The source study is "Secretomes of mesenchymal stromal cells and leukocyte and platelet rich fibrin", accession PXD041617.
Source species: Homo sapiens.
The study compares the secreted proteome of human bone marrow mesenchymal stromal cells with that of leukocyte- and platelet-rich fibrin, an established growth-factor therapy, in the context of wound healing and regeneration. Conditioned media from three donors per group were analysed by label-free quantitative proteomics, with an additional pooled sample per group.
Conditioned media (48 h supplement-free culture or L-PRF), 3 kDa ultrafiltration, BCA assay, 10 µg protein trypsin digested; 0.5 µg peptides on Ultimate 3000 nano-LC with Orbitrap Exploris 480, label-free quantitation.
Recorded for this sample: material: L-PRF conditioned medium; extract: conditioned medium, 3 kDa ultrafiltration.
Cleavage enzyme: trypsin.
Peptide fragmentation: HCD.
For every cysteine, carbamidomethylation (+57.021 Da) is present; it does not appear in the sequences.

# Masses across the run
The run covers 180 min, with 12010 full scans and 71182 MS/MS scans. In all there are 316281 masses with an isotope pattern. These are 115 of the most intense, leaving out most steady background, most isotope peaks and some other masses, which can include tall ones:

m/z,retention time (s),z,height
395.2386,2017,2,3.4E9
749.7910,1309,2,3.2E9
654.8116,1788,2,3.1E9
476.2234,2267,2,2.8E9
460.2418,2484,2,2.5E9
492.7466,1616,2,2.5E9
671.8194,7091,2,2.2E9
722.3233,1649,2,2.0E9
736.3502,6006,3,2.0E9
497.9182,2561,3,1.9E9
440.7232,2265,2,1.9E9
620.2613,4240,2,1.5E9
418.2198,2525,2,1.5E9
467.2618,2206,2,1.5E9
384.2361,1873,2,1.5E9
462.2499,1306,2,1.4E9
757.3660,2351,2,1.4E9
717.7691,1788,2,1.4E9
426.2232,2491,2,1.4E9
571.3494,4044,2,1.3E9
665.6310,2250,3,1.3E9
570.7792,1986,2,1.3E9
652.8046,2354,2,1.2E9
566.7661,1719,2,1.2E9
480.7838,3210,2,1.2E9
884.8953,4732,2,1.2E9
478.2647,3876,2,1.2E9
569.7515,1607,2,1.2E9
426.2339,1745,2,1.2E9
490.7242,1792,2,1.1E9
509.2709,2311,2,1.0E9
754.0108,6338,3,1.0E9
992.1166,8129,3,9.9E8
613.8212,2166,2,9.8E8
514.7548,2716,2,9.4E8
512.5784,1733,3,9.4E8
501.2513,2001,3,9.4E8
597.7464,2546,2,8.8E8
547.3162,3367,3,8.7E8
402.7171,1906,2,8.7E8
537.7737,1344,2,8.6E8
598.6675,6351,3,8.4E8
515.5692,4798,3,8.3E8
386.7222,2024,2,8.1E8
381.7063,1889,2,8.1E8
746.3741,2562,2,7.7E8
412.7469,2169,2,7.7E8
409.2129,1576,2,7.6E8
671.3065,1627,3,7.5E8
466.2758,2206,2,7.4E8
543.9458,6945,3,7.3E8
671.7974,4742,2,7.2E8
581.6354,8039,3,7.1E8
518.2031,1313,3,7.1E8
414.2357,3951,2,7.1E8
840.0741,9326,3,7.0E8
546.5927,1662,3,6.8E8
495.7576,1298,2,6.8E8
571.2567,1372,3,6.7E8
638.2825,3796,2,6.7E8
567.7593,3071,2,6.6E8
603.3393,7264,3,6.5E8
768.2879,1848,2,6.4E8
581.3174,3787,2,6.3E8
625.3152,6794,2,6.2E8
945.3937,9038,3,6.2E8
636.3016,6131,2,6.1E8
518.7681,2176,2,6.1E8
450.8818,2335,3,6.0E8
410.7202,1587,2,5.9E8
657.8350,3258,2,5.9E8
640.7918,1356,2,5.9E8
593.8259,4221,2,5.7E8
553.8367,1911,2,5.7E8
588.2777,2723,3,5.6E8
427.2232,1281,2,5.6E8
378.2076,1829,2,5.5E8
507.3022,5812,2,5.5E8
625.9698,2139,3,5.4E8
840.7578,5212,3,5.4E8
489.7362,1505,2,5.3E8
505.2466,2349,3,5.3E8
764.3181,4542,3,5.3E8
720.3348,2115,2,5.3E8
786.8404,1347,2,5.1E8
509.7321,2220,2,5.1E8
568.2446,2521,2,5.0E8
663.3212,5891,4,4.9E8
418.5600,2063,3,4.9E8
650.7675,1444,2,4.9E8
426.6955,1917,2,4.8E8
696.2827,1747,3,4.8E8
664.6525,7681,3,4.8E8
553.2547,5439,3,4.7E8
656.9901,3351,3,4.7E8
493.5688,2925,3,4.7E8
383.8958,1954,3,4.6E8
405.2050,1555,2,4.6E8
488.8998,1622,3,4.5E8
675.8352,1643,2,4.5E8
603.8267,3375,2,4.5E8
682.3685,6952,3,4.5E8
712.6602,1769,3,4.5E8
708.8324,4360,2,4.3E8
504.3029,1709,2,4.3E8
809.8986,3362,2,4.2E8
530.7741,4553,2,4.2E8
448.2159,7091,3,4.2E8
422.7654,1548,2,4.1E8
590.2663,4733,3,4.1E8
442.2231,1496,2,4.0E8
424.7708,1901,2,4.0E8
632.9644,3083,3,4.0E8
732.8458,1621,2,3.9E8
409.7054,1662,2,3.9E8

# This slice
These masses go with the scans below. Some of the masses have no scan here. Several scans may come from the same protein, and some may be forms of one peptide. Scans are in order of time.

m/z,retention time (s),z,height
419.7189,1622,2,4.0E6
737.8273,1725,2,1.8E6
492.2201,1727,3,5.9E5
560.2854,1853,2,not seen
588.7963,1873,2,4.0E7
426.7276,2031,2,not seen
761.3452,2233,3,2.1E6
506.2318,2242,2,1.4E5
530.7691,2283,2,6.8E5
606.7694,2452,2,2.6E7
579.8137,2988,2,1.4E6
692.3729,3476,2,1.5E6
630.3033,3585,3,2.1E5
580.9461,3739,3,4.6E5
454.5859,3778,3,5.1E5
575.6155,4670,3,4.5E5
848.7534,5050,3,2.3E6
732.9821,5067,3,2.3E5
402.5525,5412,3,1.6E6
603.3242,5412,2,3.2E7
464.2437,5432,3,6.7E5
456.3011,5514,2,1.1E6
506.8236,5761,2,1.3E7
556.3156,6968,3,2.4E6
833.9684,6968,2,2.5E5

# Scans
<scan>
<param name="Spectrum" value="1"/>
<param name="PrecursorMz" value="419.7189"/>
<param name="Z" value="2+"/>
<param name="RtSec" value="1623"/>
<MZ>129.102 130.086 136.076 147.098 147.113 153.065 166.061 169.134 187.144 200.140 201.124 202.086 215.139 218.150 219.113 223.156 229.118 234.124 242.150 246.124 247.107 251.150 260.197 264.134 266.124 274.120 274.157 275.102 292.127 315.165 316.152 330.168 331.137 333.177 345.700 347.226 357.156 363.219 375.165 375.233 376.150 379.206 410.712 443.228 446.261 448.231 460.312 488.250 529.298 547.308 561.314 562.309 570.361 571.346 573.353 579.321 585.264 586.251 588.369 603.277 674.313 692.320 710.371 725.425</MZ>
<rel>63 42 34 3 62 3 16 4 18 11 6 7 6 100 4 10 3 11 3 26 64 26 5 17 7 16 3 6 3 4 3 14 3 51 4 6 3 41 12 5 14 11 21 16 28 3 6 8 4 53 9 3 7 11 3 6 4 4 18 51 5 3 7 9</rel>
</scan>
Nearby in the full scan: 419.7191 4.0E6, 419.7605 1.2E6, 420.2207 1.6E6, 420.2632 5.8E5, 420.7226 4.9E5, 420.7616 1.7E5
Peaks accounted for: 147.113: y1; 218.150: y2; 333.177: y3; 446.261: y4; 547.308: y5; 274.157: y5++; 710.371: y6; 292.127: b2; 692.320: b6; 129.102: y1-H2O; 130.086: y1-NH3; 200.140: y2-H2O; 201.124: y2-NH3; 315.165: y3-H2O; 316.152: y3-NH3; 529.298: y5-H2O; 274.120: b2-H2O; 275.102: b2-NH3; 375.165: b3-H2O; 376.150: b3-NH3; 488.250: b4-H2O; 603.277: b5-H2O; 674.313: b6-H2O; 264.134: a2; 410.712: p-H2O++; 187.144: internal TL-CO; 215.139: internal TL; 229.118: internal LD; 330.168: internal TLD; 136.076: immonium Y
Best hit: QYTLDAK (prob. 99%)

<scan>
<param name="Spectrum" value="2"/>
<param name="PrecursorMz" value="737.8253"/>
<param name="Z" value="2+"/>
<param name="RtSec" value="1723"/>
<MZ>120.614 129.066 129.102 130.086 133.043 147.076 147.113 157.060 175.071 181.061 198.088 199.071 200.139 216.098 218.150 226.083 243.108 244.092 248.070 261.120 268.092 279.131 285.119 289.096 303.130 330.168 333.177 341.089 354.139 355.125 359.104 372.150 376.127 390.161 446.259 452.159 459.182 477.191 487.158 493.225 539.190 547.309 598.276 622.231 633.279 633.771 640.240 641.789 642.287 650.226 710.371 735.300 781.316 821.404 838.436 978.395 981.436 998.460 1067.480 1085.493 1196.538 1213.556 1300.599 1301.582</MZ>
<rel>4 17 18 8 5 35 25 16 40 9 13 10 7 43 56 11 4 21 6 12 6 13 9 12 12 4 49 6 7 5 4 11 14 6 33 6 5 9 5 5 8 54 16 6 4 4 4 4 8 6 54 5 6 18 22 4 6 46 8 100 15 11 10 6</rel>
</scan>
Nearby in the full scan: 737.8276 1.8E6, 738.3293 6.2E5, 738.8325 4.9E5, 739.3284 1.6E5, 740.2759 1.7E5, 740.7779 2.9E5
Compared with scan 1, the neutral mass is about 636.21 Da heavier. The peaks in common include scan 1's y1, y2, y3, y4, y5 and y6.
Peaks accounted for: 147.113: y1; 218.150: y2; 333.177: y3; 446.259: y4; 547.309: y5; 710.371: y6; 838.436: y7; 998.460: y8; 1085.493: y9; 1213.556: y10; 175.071: b2; 390.161: b4; 477.191: b5; 129.102: y1-H2O; 130.086: y1-NH3; 200.139: y2-H2O; 821.404: y7-NH3; 981.436: y8-NH3; 1067.480: y9-H2O; 598.276: y10-H2O++; 641.789: y11-H2O++; 642.287: y11-NH3++; 157.060: b2-H2O; 244.092: b3-H2O; 372.150: b4-H2O; 459.182: b5-H2O; 147.076: a2; 198.088: internal SQ-H2O; 216.098: internal SQ; 248.070: internal SC; 285.119: internal SSQ-H2O; 289.096: internal CQ; 303.130: internal SSQ; 330.168: internal TLD; 376.127: internal QSC; 452.159: internal CQY; 493.225: internal YTLD; 539.190: internal SCQY; 133.043: immonium C(cam)
Best hit: SSSQSCQYTLDAK (prob. 99%)

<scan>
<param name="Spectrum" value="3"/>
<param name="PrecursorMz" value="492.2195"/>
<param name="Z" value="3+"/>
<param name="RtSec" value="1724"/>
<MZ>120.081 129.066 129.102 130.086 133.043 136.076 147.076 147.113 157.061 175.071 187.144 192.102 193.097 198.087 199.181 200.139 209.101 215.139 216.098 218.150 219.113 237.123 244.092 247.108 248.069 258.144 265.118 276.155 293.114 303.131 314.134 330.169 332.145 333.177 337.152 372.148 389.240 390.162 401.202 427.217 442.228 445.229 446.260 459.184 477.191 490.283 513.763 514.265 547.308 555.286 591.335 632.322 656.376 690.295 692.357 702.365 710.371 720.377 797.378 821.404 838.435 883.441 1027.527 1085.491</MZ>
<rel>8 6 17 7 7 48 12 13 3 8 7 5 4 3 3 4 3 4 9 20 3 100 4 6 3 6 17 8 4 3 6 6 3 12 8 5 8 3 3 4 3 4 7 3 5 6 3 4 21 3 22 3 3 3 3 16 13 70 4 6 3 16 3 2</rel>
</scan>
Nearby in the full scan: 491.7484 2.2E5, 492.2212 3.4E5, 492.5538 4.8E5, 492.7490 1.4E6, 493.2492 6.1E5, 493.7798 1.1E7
The same neutral mass as scan 2, in a different charge state and at about the same time. The peaks in common include scan 2's y1, y2, y3, y4, y5, y6, y7 and y9.
Peaks accounted for: 147.113: y1; 218.150: y2; 333.177: y3; 446.260: y4; 547.308: y5; 710.371: y6; 838.435: y7; 1085.491: y9; 175.071: b2; 390.162: b4; 477.191: b5; 129.102: y1-H2O; 130.086: y1-NH3; 200.139: y2-H2O; 692.357: y6-H2O; 821.404: y7-NH3; 157.061: b2-H2O; 244.092: b3-H2O; 372.148: b4-H2O; 459.184: b5-H2O; 147.076: a2; 303.131: internal SSQ; 401.202: internal TLDA; 133.043: immonium C(cam); 136.076: immonium Y
Best hit: SSSQSCQYTLDAK (prob. 99%)

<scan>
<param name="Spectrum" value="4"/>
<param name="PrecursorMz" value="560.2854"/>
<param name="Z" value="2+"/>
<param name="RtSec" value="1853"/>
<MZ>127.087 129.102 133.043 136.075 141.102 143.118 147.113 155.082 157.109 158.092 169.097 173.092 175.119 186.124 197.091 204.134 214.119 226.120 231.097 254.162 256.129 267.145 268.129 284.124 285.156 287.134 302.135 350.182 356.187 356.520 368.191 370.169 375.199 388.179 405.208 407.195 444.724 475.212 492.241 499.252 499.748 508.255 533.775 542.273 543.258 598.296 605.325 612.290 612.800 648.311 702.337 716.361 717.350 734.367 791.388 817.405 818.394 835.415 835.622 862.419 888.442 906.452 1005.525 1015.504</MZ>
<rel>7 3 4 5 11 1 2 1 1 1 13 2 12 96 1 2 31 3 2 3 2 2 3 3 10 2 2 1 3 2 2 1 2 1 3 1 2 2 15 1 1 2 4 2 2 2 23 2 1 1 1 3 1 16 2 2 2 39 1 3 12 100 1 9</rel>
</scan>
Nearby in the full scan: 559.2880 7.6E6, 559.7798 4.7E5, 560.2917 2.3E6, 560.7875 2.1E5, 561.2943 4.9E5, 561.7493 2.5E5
Peaks accounted for: 175.119: y1; 405.208: y3; 492.241: y4; 605.325: y5; 734.367: y6; 835.415: y7; 906.452: y8; 1005.525: y9; 214.119: b2; 285.156: b3; 157.109: y1-H2O; 158.092: y1-NH3; 287.134: y2-NH3; 388.179: y3-NH3; 475.212: y4-NH3; 716.361: y6-H2O; 817.405: y7-H2O; 818.394: y7-NH3; 888.442: y8-H2O; 444.724: y8-H2O++; 197.091: b2-NH3; 267.145: b3-H2O; 268.129: b3-NH3; 368.191: b4-H2O; 186.124: a2; 155.082: internal AT-H2O; 173.092: internal AT; 231.097: internal TE; 284.124: internal ATE-H2O; 302.135: internal ATE
Best hit: NVATEISTER (prob. 99%)

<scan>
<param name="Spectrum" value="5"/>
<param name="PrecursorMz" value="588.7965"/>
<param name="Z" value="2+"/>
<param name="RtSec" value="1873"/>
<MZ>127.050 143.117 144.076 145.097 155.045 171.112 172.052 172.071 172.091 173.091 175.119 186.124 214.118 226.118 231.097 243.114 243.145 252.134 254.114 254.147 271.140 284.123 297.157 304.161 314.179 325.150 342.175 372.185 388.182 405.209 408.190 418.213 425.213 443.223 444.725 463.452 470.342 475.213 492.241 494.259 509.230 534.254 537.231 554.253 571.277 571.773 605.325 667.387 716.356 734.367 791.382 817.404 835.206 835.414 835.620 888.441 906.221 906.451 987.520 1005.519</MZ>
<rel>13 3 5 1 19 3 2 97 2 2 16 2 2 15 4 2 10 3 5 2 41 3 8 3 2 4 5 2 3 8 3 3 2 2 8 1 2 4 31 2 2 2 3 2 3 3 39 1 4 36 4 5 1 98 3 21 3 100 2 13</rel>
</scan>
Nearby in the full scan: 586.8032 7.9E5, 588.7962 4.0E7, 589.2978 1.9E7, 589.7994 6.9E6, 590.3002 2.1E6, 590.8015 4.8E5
Against scan 4, this peptide measures about 57.02 Da heavier. The peaks in common include that scan's y1, y3, y4, y5, y6, y7, y8 and y9. Moved by the same mass: that scan's b2 to 271.140 (b3 here), b3 to 342.175 (b4 here).
Peaks accounted for: 175.119: y1; 304.161: y2; 405.209: y3; 492.241: y4; 605.325: y5; 734.367: y6; 835.414: y7; 418.213: y7++; 906.451: y8; 1005.519: y9; 172.071: b2; 271.140: b3; 342.175: b4; 443.223: b5; 388.182: y3-NH3; 475.213: y4-NH3; 716.356: y6-H2O; 817.404: y7-H2O; 888.441: y8-H2O; 444.725: y8-H2O++; 494.259: y9-H2O++; 155.045: b2-NH3; 254.114: b3-NH3; 325.150: b4-NH3; 425.213: b5-H2O; 554.253: b6-H2O; 144.076: a2; 243.145: a3; 314.179: a4; 143.117: internal VA-CO; 145.097: internal AT-CO; 171.112: internal VA; 173.091: internal AT; 186.124: internal NV-CO; 214.118: internal NV; 231.097: internal TE
Best hit: GNVATEISTER (prob. 99%)

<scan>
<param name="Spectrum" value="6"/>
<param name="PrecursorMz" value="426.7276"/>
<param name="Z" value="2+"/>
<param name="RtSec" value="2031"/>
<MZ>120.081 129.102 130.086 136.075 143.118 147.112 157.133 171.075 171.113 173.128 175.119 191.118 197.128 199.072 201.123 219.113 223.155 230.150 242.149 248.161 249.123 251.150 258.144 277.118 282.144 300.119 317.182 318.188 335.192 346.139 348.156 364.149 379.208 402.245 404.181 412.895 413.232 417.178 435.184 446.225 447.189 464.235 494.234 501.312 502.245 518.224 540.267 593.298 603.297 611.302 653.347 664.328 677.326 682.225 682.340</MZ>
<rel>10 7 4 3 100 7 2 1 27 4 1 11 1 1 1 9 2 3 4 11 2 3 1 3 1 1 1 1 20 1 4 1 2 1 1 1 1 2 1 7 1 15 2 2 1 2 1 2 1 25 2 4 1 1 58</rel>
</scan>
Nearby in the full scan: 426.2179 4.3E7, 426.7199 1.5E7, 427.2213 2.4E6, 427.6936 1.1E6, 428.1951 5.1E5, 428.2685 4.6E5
Peaks accounted for: 147.112: y1; 248.161: y2; 335.192: y3; 464.235: y4; 611.302: y5; 682.340: y6; 171.113: b2; 242.149: b3; 129.102: y1-H2O; 130.086: y1-NH3; 230.150: y2-H2O; 317.182: y3-H2O; 446.225: y4-H2O; 593.298: y5-H2O; 664.328: y6-H2O; 143.118: a2; 191.118: internal AF-CO; 219.113: internal AF; 249.123: internal FE-CO; 277.118: internal FE; 346.139: internal FES-H2O; 348.156: internal AFE; 364.149: internal FES; 435.184: internal AFES; 120.081: immonium F
Best hit: GLAFESTK (prob. 99%)

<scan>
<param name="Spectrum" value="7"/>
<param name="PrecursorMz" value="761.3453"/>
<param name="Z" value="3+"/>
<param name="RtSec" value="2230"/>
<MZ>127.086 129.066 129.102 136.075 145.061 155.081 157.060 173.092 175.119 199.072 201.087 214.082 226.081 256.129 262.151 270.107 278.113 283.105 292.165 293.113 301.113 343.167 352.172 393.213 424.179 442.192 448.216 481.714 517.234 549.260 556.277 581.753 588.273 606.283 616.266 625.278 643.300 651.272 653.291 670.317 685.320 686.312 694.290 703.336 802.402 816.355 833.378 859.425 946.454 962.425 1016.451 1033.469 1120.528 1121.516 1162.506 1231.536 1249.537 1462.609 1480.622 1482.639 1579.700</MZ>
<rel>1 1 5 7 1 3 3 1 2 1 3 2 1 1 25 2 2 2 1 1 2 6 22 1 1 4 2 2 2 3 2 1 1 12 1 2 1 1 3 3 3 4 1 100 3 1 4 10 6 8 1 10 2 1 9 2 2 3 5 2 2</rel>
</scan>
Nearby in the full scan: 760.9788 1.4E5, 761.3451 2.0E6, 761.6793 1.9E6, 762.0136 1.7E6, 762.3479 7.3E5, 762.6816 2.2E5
Peaks accounted for: 175.119: y1; 262.151: y2; 448.216: y4; 549.260: y5; 606.283: y6; 703.336: y7; 352.172: y7++; 802.402: y8; 859.425: y9; 946.454: y10; 1120.528: y12; 292.165: b2; 393.213: b3; 556.277: b4; 670.317: b5; 833.378: b6; 962.425: b7; 481.714: b7++; 1033.469: b8; 517.234: b8++; 1162.506: b9; 581.753: b9++; 1249.537: b10; 625.278: b10++; 1480.622: b13; 1579.700: b14; 588.273: y6-H2O; 685.320: y7-H2O; 686.312: y7-NH3; 343.167: y7-H2O++; 653.291: b5-NH3; 816.355: b6-NH3; 1231.536: b10-H2O; 616.266: b10-H2O++; 1462.609: b13-H2O; 127.086: internal PG-CO; 145.061: internal SG; 155.081: internal PG; 173.092: internal TA; 201.087: internal EA; 256.129: internal PGT; 278.113: internal YN; 293.113: internal YE; 442.192: internal PGTAD; 136.075: immonium Y
Best hit: KYTYNYEAESSSGVPGTADSR (prob. 99%)

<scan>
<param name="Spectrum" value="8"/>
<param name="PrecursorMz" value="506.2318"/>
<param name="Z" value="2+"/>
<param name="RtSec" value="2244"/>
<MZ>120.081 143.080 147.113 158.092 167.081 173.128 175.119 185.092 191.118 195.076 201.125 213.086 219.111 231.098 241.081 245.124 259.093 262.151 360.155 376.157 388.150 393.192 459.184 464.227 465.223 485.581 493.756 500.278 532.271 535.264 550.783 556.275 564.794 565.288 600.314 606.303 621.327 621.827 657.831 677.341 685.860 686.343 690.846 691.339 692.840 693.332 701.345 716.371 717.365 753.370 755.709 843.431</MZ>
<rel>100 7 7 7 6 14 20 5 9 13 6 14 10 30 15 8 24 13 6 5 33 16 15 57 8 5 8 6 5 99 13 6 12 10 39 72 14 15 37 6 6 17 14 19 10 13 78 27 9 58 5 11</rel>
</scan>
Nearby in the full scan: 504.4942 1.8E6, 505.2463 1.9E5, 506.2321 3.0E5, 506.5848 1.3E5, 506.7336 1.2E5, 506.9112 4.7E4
Peaks accounted for: 175.119: y1; 262.151: y2; 393.192: y3; 464.227: y4; 535.264: y5; 606.303: y6; 753.370: y7; 259.093: b2; 158.092: y1-NH3; 245.124: y2-NH3; 241.081: b2-H2O; 388.150: b3-H2O; 459.184: b4-H2O; 231.098: a2; 143.080: internal AA; 191.118: internal FA-CO; 219.111: internal FA; 120.081: immonium F
Best hit: EEFAAAMSR (prob. 99%)

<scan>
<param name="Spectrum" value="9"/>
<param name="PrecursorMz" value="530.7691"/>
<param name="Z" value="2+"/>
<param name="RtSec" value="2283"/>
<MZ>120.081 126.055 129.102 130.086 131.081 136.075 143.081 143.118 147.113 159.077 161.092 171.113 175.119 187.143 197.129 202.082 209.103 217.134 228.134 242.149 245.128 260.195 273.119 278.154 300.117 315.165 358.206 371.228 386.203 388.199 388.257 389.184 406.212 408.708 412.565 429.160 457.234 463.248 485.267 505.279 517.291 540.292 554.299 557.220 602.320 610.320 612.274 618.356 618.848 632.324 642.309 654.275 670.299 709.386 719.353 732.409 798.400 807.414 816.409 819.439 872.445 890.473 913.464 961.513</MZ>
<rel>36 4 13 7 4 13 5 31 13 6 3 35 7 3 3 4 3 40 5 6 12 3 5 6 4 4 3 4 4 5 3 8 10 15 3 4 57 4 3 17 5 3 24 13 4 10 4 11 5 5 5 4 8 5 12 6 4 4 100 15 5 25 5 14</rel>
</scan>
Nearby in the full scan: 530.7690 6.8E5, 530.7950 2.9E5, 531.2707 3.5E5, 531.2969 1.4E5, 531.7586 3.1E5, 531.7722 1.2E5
Peaks accounted for: no assignments
Best hit: unidentified
Some peaks fit a peptide that may have been co-isolated: VAASNIVQMK/2 at m/z 530.79, with 147.113: y1; 171.113: b2; 242.149: b3; 278.154: y2; 406.212: y3; 505.279: y4; 732.409: y6; 819.439: y7; 890.473: y8; 961.513: y9

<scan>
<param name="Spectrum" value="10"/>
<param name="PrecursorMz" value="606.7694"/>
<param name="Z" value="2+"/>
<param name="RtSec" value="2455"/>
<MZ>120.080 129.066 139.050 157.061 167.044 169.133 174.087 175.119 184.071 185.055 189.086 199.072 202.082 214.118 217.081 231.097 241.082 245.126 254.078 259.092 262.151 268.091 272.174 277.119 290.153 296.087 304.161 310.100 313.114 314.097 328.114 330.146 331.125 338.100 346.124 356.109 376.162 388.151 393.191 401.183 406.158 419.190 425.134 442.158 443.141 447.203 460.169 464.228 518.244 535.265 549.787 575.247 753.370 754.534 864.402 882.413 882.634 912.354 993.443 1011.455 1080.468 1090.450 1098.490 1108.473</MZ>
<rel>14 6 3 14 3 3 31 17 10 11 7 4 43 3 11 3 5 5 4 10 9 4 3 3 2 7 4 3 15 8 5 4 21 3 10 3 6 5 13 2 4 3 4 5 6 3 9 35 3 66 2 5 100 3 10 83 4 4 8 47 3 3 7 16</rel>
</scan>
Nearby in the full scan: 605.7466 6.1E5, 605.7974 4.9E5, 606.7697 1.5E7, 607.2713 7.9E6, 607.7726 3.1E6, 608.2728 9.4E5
Against scan 8, this peptide measures about 201.08 Da heavier. The peaks in common include scan 8's y1, y2, y3, y4, y5 and y7. Moved by the same mass: scan 8's b2 to 460.169 (b4 here).
Peaks accounted for: 175.119: y1; 262.151: y2; 393.191: y3; 464.228: y4; 535.265: y5; 753.370: y7; 882.413: y8; 1011.455: y9; 1098.490: y10; 202.082: b2; 331.125: b3; 460.169: b4; 245.126: y2-NH3; 376.162: y3-NH3; 447.203: y4-NH3; 518.244: y5-NH3; 864.402: y8-H2O; 993.443: y9-H2O; 1080.468: y10-H2O; 184.071: b2-H2O; 185.055: b2-NH3; 313.114: b3-H2O; 314.097: b3-NH3; 442.158: b4-H2O; 443.141: b4-NH3; 174.087: a2; 189.086: internal SE-CO; 199.072: internal SE-H2O; 214.118: internal AAA; 217.081: internal SE; 231.097: internal EE-CO; 241.082: internal EE-H2O; 259.092: internal EE; 277.119: internal EF; 328.114: internal SEE-H2O; 346.124: internal SEE; 388.151: internal EEF-H2O; 406.158: internal EEF; 419.190: internal EFAA; 120.080: immonium F
Best hit: NSEEFAAAMSR (prob. 99%)

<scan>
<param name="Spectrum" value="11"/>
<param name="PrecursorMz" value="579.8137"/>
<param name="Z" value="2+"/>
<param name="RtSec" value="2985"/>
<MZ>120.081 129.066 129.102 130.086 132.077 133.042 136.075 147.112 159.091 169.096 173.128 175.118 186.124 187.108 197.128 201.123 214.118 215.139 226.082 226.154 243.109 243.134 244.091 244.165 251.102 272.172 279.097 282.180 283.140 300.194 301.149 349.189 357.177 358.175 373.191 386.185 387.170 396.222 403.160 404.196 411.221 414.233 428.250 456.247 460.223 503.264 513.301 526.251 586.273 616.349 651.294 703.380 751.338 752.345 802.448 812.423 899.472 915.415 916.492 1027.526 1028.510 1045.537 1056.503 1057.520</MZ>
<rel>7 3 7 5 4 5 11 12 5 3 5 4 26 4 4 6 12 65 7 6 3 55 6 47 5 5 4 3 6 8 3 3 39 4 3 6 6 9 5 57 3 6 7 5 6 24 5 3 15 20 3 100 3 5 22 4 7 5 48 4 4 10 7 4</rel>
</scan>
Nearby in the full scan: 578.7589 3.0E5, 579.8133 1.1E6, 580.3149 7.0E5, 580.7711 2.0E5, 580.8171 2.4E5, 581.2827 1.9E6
Peaks accounted for: 147.112: y1; 244.165: y2; 404.196: y3; 503.264: y4; 616.349: y5; 703.380: y6; 802.448: y7; 916.492: y8; 1045.537: y9; 243.134: b2; 357.177: b3; 456.247: b4; 129.102: y1-H2O; 130.086: y1-NH3; 226.154: y2-H2O; 386.185: y3-H2O; 387.170: y3-NH3; 899.472: y8-NH3; 1027.526: y9-H2O; 1028.510: y9-NH3; 526.251: b5-NH3; 215.139: a2; 428.250: a4; 169.096: internal VS-H2O; 173.128: internal SL-CO; 186.124: internal NV-CO; 187.108: internal VS; 201.123: internal SL; 214.118: internal NV; 226.082: internal EN-H2O; 244.091: internal EN; 282.180: internal VSL-H2O; 283.140: internal NVS-H2O; 300.194: internal VSL; 301.149: internal NVS; 373.191: internal LVC; 414.233: internal NVSL; 460.223: internal SLVC; 133.042: immonium C(cam)
Best hit: LENVSLVCPK (prob. 99%)

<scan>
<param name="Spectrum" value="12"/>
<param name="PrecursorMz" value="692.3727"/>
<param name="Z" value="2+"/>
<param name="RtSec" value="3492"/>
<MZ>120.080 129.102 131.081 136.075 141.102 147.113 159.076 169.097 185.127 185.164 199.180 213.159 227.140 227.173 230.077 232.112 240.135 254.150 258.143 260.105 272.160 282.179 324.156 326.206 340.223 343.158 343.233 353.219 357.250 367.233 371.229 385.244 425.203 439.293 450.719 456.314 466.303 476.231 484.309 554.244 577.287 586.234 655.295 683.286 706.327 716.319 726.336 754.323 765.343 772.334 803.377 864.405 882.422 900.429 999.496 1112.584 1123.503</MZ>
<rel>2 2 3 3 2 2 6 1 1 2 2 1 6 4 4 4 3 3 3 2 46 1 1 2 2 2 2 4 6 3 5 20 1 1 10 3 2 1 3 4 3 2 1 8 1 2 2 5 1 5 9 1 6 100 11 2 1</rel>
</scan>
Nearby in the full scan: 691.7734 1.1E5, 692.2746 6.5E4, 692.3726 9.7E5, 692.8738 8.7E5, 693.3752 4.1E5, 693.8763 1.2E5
Peaks accounted for: 147.113: y1; 476.231: y4; 577.287: y5; 706.327: y6; 803.377: y7; 900.429: y8; 450.719: y8++; 999.496: y9; 1112.584: y10; 159.076: b2; 272.160: b3; 385.244: b4; 484.309: b5; 129.102: y1-H2O; 882.422: y8-H2O; 254.150: b3-H2O; 367.233: b4-H2O; 466.303: b5-H2O; 131.081: a2; 357.250: a4; 456.314: a5; 185.127: internal AL; 185.164: internal LV-CO; 199.180: internal LL-CO; 213.159: internal LV; 227.173: internal LL; 324.156: internal PPE; 425.203: internal PPET; 554.244: internal PPETE; 586.234: internal PETEE; 683.286: internal PPETEE
Best hit: SALLVPPETEEAK (prob. 99%)

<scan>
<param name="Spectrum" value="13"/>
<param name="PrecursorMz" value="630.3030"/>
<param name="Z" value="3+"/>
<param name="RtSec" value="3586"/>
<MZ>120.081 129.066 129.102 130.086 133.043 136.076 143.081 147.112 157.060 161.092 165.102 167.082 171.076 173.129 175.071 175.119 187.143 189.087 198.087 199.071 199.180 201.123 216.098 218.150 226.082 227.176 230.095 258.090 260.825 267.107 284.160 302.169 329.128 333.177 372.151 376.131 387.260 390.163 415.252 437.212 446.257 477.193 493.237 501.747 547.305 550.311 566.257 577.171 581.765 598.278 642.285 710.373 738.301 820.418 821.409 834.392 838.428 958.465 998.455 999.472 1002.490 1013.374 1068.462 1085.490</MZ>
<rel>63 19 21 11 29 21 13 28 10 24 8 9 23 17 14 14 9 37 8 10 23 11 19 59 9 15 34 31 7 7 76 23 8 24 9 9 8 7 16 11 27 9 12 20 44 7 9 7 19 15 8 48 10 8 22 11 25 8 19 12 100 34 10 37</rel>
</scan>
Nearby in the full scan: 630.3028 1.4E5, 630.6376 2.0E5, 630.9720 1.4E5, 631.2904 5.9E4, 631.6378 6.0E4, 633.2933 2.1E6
Compared with scan 3, the neutral mass is about 414.25 Da heavier. Recurring here: scan 3's y1, y2, y3, y4, y5, y6, y7 and y9.
Peaks accounted for: 147.112: y1; 218.150: y2; 333.177: y3; 446.257: y4; 547.305: y5; 710.373: y6; 838.428: y7; 998.455: y8; 1085.490: y9; 189.087: b2; 302.169: b3; 415.252: b4; 129.102: y1-H2O; 130.086: y1-NH3; 201.123: y2-NH3; 820.418: y7-H2O; 821.409: y7-NH3; 1068.462: y9-NH3; 598.278: y10-H2O++; 642.285: y11-NH3++; 171.076: b2-H2O; 284.160: b3-H2O; 161.092: a2; 387.260: a4; 157.060: internal SS-H2O; 175.071: internal SS; 198.087: internal SQ-H2O; 199.180: internal LI-CO; 216.098: internal SQ; 227.176: internal LI; 390.163: internal SSSQ; 133.043: immonium C(cam); 136.076: immonium Y
Best hit: STLISSSQSCQYTLDAK (prob. 99%)

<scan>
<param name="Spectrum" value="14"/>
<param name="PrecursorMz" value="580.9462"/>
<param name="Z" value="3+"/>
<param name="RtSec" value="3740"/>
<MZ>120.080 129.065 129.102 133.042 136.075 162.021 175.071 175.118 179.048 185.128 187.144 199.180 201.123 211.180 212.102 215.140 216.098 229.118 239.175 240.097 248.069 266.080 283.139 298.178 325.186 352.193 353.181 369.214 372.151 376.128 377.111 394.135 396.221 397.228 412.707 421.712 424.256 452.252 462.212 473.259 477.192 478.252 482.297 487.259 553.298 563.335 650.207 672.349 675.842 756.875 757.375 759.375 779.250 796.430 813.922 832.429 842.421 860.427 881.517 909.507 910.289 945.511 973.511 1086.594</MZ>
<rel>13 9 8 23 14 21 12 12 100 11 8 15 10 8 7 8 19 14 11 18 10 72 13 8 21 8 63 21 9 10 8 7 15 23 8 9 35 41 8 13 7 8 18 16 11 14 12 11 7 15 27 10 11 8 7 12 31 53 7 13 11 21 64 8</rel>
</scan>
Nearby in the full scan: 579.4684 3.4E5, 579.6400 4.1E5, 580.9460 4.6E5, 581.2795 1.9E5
Peaks accounted for: 179.048: y1; 266.080: y2; 394.135: y3; 462.212: b4; 672.349: b6; 759.375: b7; 860.427: b8; 973.511: b9; 487.259: b9++; 1086.594: b10; 248.069: y2-H2O; 376.128: y3-H2O; 377.111: y3-NH3; 796.430: b8-CH4SO; 421.712: b8-H2O++; 909.507: b9-CH4SO; 478.252: b9-H2O++; 832.429: a8; 945.511: a9; 298.178: internal PLS; 133.042: immonium C(cam)
Best hit: GM(ox)TRPLSTLISSSQSC (prob. 98%)

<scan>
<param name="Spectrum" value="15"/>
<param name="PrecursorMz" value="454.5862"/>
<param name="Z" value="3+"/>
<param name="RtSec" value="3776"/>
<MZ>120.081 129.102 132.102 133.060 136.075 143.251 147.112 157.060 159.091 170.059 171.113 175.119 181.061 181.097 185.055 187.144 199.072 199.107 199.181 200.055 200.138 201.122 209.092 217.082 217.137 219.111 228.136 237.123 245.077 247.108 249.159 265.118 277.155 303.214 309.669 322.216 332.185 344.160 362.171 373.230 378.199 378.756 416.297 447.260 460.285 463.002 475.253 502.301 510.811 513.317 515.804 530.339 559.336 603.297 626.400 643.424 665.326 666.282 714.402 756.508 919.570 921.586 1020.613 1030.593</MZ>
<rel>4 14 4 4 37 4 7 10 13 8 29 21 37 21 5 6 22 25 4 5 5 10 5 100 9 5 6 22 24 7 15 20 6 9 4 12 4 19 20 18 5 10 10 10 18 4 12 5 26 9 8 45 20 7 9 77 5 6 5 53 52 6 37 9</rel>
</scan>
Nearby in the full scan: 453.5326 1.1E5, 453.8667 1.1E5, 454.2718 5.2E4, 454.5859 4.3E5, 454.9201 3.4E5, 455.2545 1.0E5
Peaks accounted for: 175.119: y1; 303.214: y2; 416.297: y3; 530.339: y4; 643.424: y5; 322.216: y5++; 756.508: y6; 378.756: y6++; 919.570: y7; 460.285: y7++; 1020.613: y8; 510.811: y8++; 559.336: y9++; 373.230: y9+++; 245.077: b2; 200.138: y3-NH3++; 513.317: y4-NH3; 626.400: y5-NH3; 502.301: y8-NH3++; 217.082: a2; 171.113: internal PT-CO; 181.097: internal PT-H2O; 199.107: internal PT; 228.136: internal LN; 237.123: internal TY-CO; 247.108: internal TY-H2O; 249.159: internal YI-CO; 265.118: internal TY; 277.155: internal YI; 344.160: internal PTY-H2O; 362.171: internal PTY; 378.199: internal TYI; 475.253: internal PTYI; 136.075: immonium Y
Best hit: DEPTYILNIKR (prob. 99%)

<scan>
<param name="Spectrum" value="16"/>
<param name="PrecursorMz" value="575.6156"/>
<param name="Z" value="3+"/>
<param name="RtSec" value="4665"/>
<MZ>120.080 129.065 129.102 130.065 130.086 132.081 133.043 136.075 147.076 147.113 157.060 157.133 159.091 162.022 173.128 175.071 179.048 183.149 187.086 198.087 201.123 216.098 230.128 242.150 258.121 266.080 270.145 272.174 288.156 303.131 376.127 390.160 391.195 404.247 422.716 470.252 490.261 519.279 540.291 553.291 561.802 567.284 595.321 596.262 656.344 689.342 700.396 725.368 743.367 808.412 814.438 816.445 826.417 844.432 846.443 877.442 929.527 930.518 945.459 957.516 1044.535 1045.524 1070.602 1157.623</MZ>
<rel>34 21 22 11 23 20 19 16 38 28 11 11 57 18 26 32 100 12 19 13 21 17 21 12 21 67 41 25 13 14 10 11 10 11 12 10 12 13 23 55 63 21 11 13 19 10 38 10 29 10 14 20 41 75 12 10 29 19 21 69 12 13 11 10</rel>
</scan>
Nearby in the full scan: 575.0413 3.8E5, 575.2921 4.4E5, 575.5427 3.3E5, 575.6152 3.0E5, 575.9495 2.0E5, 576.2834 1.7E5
Compared with scan 14, this peptide measures about 15.99 Da lighter. Recurring here: scan 14's y1 and y2. Shifted by that mass: that scan's b6 to 656.344, b8 to 844.432, b9 to 957.516, b10 to 1070.602.
Peaks accounted for: 179.048: y1; 266.080: y2; 656.344: b6; 844.432: b8; 422.716: b8++; 957.516: b9; 1070.602: b10; 1157.623: b11; 376.127: y3-H2O; 725.368: b7-H2O; 826.417: b8-H2O; 470.252: b9-H2O++; 929.527: a9; 270.145: internal ISS-H2O; 288.156: internal ISS; 303.131: internal SSQ; 390.160: internal SSSQ; 133.043: immonium C(cam)
Best hit: GMTRPLSTLISSSQSC (prob. 90%)

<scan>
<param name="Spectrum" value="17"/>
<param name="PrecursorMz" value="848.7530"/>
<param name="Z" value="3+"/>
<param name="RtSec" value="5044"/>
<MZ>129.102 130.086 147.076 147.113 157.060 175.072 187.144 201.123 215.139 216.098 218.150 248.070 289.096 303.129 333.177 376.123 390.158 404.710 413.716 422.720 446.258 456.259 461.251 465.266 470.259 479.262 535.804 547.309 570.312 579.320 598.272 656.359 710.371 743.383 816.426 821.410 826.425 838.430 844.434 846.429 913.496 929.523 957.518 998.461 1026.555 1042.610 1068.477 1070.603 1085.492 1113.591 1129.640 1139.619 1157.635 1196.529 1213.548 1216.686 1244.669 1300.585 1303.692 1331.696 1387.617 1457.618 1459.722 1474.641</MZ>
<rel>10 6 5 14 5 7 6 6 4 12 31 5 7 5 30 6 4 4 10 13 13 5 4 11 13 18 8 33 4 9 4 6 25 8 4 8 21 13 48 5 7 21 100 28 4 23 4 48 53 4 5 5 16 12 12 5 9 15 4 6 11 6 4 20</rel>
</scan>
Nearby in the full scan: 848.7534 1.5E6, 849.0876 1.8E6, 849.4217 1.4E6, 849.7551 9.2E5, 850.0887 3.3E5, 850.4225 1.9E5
Compared with scan 13, the neutral mass is about 655.35 Da heavier. The peaks in common include that scan's y2, y3, y4, y5, y6, y7, y8 and y9. Shifted by that mass: scan 13's b2 to 844.434 (b8 here), b3 to 957.518 (b9 here), b4 to 1070.603 (b10 here).
Peaks accounted for: 147.113: y1; 218.150: y2; 333.177: y3; 446.258: y4; 547.309: y5; 710.371: y6; 838.430: y7; 998.461: y8; 1085.492: y9; 1213.548: y10; 1300.585: y11; 1387.617: y12; 1474.641: y13; 656.359: b6; 743.383: b7; 844.434: b8; 422.720: b8++; 957.518: b9; 479.262: b9++; 1070.603: b10; 535.804: b10++; 1157.635: b11; 579.320: b11++; 1244.669: b12; 1331.696: b13; 129.102: y1-H2O; 130.086: y1-NH3; 201.123: y2-NH3; 821.410: y7-NH3; 1196.529: y10-NH3; 598.272: y10-H2O++; 1457.618: y13-NH3; 826.425: b8-H2O; 413.716: b8-H2O++; 470.259: b9-H2O++; 1139.619: b11-H2O; 570.312: b11-H2O++; 929.523: a9; 1042.610: a10; 1129.640: a11; 147.076: internal SS-CO; 157.060: internal SS-H2O; 175.072: internal SS; 187.144: internal TL-CO; 215.139: internal TL; 216.098: internal SQ; 248.070: internal SC; 289.096: internal CQ; 303.129: internal SSQ; 390.158: internal SSSQ
Best hit: GMTRPLSTLISSSQSCQYTLDAK (prob. 99%)

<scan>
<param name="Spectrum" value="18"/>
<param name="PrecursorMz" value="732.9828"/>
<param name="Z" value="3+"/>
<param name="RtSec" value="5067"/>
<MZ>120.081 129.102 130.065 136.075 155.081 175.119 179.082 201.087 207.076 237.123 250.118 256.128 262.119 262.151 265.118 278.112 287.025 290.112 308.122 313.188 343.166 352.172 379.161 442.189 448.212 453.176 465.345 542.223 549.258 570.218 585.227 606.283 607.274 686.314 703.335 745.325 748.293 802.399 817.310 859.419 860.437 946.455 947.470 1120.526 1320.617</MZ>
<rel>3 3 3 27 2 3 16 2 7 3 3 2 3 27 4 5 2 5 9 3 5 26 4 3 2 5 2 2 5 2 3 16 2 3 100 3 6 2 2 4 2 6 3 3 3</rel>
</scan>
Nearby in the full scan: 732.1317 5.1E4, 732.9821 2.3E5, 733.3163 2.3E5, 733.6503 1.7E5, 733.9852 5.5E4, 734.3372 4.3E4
Relative to scan 7, this peptide measures about 85.09 Da lighter. Recurring here: that scan's y5, y6, y7, y7++, y8, y9, y10 and y12. Shifted by that mass: scan 7's b2 to 207.076 (b1 here), b3 to 308.122 (b2 here), b5 to 585.227 (b4 here), b6 to 748.293 (b5 here).
Peaks accounted for: 175.119: y1; 262.151: y2; 448.212: y4; 549.258: y5; 606.283: y6; 703.335: y7; 352.172: y7++; 802.399: y8; 859.419: y9; 946.455: y10; 1120.526: y12; 1320.617: y14; 207.076: b1; 308.122: b2; 585.227: b4; 748.293: b5; 686.314: y7-NH3; 343.166: y7-H2O++; 290.112: b2-H2O; 453.176: b3-H2O; 179.082: a1; 155.081: internal PG; 201.087: internal EA; 237.123: internal TY-CO; 250.118: internal YN-CO; 256.128: internal PGT; 265.118: internal TY; 278.112: internal YN; 379.161: internal TYN; 442.189: internal PGTAD; 542.223: internal TYNY; 570.218: internal YNYE; 136.075: immonium Y
Best hit: (carb)-YTYNYEAESSSGVPGTADSR (prob. 90%)

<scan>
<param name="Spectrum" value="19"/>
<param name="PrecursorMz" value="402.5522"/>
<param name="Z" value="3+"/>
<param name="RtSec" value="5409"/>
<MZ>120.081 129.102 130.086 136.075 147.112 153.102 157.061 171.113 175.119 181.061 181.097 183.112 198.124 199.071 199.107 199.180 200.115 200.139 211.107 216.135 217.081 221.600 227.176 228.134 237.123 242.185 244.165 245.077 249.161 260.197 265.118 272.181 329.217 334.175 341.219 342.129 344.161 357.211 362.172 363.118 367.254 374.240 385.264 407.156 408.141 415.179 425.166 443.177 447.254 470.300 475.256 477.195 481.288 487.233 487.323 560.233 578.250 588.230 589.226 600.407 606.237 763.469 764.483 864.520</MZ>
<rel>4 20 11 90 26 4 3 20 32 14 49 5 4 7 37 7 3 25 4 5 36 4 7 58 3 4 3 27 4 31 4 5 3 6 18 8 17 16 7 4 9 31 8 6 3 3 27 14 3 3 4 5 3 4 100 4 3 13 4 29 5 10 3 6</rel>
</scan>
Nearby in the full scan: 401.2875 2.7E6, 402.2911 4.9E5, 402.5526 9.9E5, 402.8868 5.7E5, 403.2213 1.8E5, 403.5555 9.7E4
Relative to scan 15, the neutral mass is about 156.10 Da lighter. The peaks in common include that scan's b2. Moved by the same mass, divided by the ion's charge: scan 15's y2 to 147.112 (y1 here), y3 to 260.197 (y2 here), y4 to 374.240 (y3 here), y5 to 487.323 (y4 here), y5++ to 244.165 (y4++ here).
Peaks accounted for: 147.112: y1; 260.197: y2; 374.240: y3; 487.323: y4; 244.165: y4++; 600.407: y5; 763.469: y6; 864.520: y7; 481.288: y8++; 245.077: b2; 342.129: b3; 443.177: b4; 606.237: b5; 129.102: y1-H2O; 130.086: y1-NH3; 242.185: y2-H2O; 357.211: y3-NH3; 470.300: y4-NH3; 425.166: b4-H2O; 588.230: b5-H2O; 217.081: a2; 415.179: a4; 171.113: internal PT-CO; 181.097: internal PT-H2O; 199.107: internal PT; 199.180: internal IL-CO; 200.139: internal LN-CO; 227.176: internal IL; 228.134: internal LN; 237.123: internal TY-CO; 265.118: internal TY; 341.219: internal ILN; 344.161: internal PTY-H2O; 362.172: internal PTY; 475.256: internal PTYI; 136.075: immonium Y
Best hit: DEPTYILNIK (prob. 99%)

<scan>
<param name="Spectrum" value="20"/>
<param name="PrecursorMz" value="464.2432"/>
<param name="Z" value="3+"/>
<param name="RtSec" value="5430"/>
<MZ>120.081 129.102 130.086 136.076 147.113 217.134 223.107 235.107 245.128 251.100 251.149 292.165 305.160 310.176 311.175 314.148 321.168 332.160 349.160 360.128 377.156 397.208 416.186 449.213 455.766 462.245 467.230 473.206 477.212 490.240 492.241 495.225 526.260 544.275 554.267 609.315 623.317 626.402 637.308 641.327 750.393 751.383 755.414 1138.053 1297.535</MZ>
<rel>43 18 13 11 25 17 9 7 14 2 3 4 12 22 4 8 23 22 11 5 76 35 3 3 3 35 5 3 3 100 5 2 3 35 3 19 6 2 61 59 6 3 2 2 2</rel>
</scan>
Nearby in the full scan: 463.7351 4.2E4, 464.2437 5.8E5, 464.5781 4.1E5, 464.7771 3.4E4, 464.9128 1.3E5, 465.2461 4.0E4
Peaks accounted for: 147.113: y1; 310.176: y2; 397.208: y3; 544.275: y4; 641.327: y5; 321.168: y5++; 377.156: b3; 490.240: b4; 637.308: b5; 750.393: b6; 129.102: y1-H2O; 130.086: y1-NH3; 292.165: y2-H2O; 526.260: y4-H2O; 623.317: y5-H2O; 360.128: b3-NH3; 349.160: a3; 462.245: a4; 609.315: a5; 217.134: internal PF-CO; 223.107: internal SY-CO; 235.107: internal FS; 245.128: internal PF; 251.100: internal SY; 251.149: internal HL; 314.148: internal PFS-H2O; 332.160: internal PFS; 495.225: internal PFSY; 120.081: immonium F; 136.076: immonium Y
Best hit: (pyro)-EQHLFLPFSYK (prob. 75%)

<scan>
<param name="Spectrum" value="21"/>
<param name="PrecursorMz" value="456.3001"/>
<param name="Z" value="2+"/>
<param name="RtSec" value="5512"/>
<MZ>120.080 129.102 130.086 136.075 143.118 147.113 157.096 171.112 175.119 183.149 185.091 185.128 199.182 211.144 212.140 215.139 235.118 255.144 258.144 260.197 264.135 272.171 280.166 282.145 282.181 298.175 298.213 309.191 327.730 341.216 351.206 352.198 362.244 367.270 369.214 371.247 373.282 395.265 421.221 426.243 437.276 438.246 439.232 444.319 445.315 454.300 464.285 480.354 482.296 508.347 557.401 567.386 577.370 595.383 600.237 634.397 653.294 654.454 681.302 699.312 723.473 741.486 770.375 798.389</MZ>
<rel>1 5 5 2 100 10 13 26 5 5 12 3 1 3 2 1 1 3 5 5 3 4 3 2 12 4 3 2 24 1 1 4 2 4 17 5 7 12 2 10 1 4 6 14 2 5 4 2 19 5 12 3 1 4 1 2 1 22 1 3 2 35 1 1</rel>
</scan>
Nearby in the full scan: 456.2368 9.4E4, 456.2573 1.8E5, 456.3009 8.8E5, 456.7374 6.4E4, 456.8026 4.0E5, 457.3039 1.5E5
Peaks accounted for: 147.113: y1; 260.197: y2; 373.282: y3; 444.319: y4; 557.401: y5; 654.454: y6; 327.730: y6++; 741.486: y7; 371.247: y7++; 171.112: b2; 258.144: b3; 129.102: y1-H2O; 130.086: y1-NH3; 723.473: y7-H2O; 362.244: y7-H2O++; 634.397: b7-H2O; 143.118: a2; 157.096: internal SP-CO; 183.149: internal PL-CO; 185.091: internal SP; 185.128: internal LA; 211.144: internal PL; 280.166: internal ISP-H2O; 282.181: internal PLA; 298.175: internal ISP; 298.213: internal LAL; 369.214: internal SPLA; 395.265: internal PLAL; 508.347: internal PLALI
Best hit: GISPLALIK (prob. 99%)

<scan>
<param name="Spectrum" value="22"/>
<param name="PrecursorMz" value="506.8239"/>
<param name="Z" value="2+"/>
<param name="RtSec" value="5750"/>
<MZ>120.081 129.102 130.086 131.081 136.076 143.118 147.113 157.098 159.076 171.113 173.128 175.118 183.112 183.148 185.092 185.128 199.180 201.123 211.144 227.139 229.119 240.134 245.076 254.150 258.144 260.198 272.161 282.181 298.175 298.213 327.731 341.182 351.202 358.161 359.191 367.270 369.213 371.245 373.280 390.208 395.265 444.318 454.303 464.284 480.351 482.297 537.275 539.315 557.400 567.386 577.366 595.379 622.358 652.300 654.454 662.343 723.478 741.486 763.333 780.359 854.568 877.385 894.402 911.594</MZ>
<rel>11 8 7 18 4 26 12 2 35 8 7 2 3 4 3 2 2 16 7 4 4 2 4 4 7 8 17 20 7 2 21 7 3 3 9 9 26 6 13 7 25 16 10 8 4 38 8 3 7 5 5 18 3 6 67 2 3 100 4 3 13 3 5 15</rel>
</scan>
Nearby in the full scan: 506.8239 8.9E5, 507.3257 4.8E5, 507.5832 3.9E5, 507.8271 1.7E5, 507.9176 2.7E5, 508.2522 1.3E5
Against scan 21, the neutral mass is about 101.05 Da heavier. The peaks in common include scan 21's y2, y3, y4, y5, y6, y6++, y7 and y7++. Moved by the same mass: that scan's b2 to 272.161 (b3 here), b3 to 359.191 (b4 here).
Peaks accounted for: 147.113: y1; 260.198: y2; 373.280: y3; 444.318: y4; 557.400: y5; 654.454: y6; 327.731: y6++; 741.486: y7; 371.245: y7++; 854.568: y8; 911.594: y9; 159.076: b2; 272.161: b3; 359.191: b4; 129.102: y1-H2O; 130.086: y1-NH3; 723.478: y7-H2O; 254.150: b3-H2O; 341.182: b4-H2O; 622.358: b7-H2O; 131.081: a2; 157.098: internal SP-CO; 173.128: internal IS-CO; 183.112: internal IS-H2O; 183.148: internal PL-CO; 185.092: internal SP; 185.128: internal LA; 201.123: internal IS; 211.144: internal PL; 240.134: internal GIS-H2O; 258.144: internal GIS; 282.181: internal PLA; 298.175: internal ISP; 298.213: internal LAL; 369.213: internal SPLA; 395.265: internal PLAL
Best hit: TGISPLALIK (prob. 99%)
Looks chimeric with: GLIDEVNQDFTNR/3 at m/z 507.58, with 171.113: b2; 175.118: y1; 390.208: y3; 537.275: y4; 652.300: y5; 780.359: y6; 894.402: y7

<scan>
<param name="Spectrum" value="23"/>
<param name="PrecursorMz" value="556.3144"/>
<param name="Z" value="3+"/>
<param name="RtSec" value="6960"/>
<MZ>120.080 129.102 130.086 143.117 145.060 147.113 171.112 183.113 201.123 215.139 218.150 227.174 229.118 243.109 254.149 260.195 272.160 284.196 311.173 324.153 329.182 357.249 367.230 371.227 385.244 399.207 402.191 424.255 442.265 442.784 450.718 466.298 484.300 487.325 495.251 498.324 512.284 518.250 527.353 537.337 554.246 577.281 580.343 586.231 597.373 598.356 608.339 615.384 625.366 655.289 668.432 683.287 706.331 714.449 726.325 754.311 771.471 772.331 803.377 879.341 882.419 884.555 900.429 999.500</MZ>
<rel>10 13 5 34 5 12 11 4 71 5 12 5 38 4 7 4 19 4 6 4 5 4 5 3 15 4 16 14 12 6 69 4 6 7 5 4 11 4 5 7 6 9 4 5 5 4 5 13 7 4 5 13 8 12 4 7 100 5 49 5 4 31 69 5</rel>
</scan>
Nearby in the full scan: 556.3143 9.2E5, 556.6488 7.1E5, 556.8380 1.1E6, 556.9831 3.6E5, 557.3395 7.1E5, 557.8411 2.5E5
Compared with scan 12, this peptide measures about 283.19 Da heavier. Shared peaks include scan 12's y1, y5, y6, y7, y8, y8++ and y9. Shifted by that mass: that scan's b2 to 442.265 (b5 here), b4 to 668.432 (b7 here).
Peaks accounted for: 147.113: y1; 218.150: y2; 577.281: y5; 706.331: y6; 803.377: y7; 402.191: y7++; 900.429: y8; 450.718: y8++; 999.500: y9; 171.112: b2; 284.196: b3; 371.227: b4; 442.265: b5; 668.432: b7; 129.102: y1-H2O; 130.086: y1-NH3; 201.123: y2-NH3; 329.182: y3-H2O; 882.419: y8-H2O; 424.255: b5-H2O; 537.337: b6-H2O; 143.117: a2; 227.174: internal II; 254.149: internal ISA-H2O; 272.160: internal ISA; 324.153: internal PPE; 385.244: internal IISA; 554.246: internal PPETE; 586.231: internal PETEE; 683.287: internal PPETEE
Best hit: GIISALLVPPETEEAK (prob. 99%)

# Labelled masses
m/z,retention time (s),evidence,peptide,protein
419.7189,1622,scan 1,QYTLDAK,APOB
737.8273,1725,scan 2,SSSQSCQYTLDAK,APOB
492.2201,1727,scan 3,SSSQSCQYTLDAK,APOB
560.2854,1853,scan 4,NVATEISTER,APOB
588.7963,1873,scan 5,GNVATEISTER,APOB
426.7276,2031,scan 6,GLAFESTK,APOB
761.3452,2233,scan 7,KYTYNYEAESSSGVPGTADSR,APOB
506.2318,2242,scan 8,EEFAAAMSR,APOB
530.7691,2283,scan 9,no label,-
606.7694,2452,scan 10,NSEEFAAAMSR,APOB
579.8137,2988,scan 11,LENVSLVCPK,APOB
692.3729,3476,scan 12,SALLVPPETEEAK,APOB
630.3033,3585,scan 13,STLISSSQSCQYTLDAK,APOB
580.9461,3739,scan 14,GM(ox)TRPLSTLISSSQSC,APOB
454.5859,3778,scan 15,DEPTYILNIKR,APOB
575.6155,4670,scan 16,GMTRPLSTLISSSQSC,APOB
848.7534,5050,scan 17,GMTRPLSTLISSSQSCQYTLDAK,APOB
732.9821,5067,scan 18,(carb)-YTYNYEAESSSGVPGTADSR,APOB
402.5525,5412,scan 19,DEPTYILNIK,APOB
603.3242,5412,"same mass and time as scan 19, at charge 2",DEPTYILNIK,APOB
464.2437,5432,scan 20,(pyro)-EQHLFLPFSYK (uncertain),"APOB, if the peptide is right"
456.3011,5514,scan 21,GISPLALIK,APOB
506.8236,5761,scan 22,TGISPLALIK,APOB
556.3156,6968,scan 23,GIISALLVPPETEEAK,APOB
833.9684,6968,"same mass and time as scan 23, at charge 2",GIISALLVPPETEEAK,APOB

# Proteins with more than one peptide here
- Scans 1, 2, 3, 4, 5, 6, 7, 8, 10, 11, 12, 13, 14, 15, 16, 17, 18, 19, 21, 22 and 23: 19 peptides of Apolipoprotein B-100 (APOB, P04114). These scans cover residues 32-41, 51-71, 118-128, 148-174, 197-207, 220-252 and 307-314 of its 4563 residues. Scan 20 may belong here too.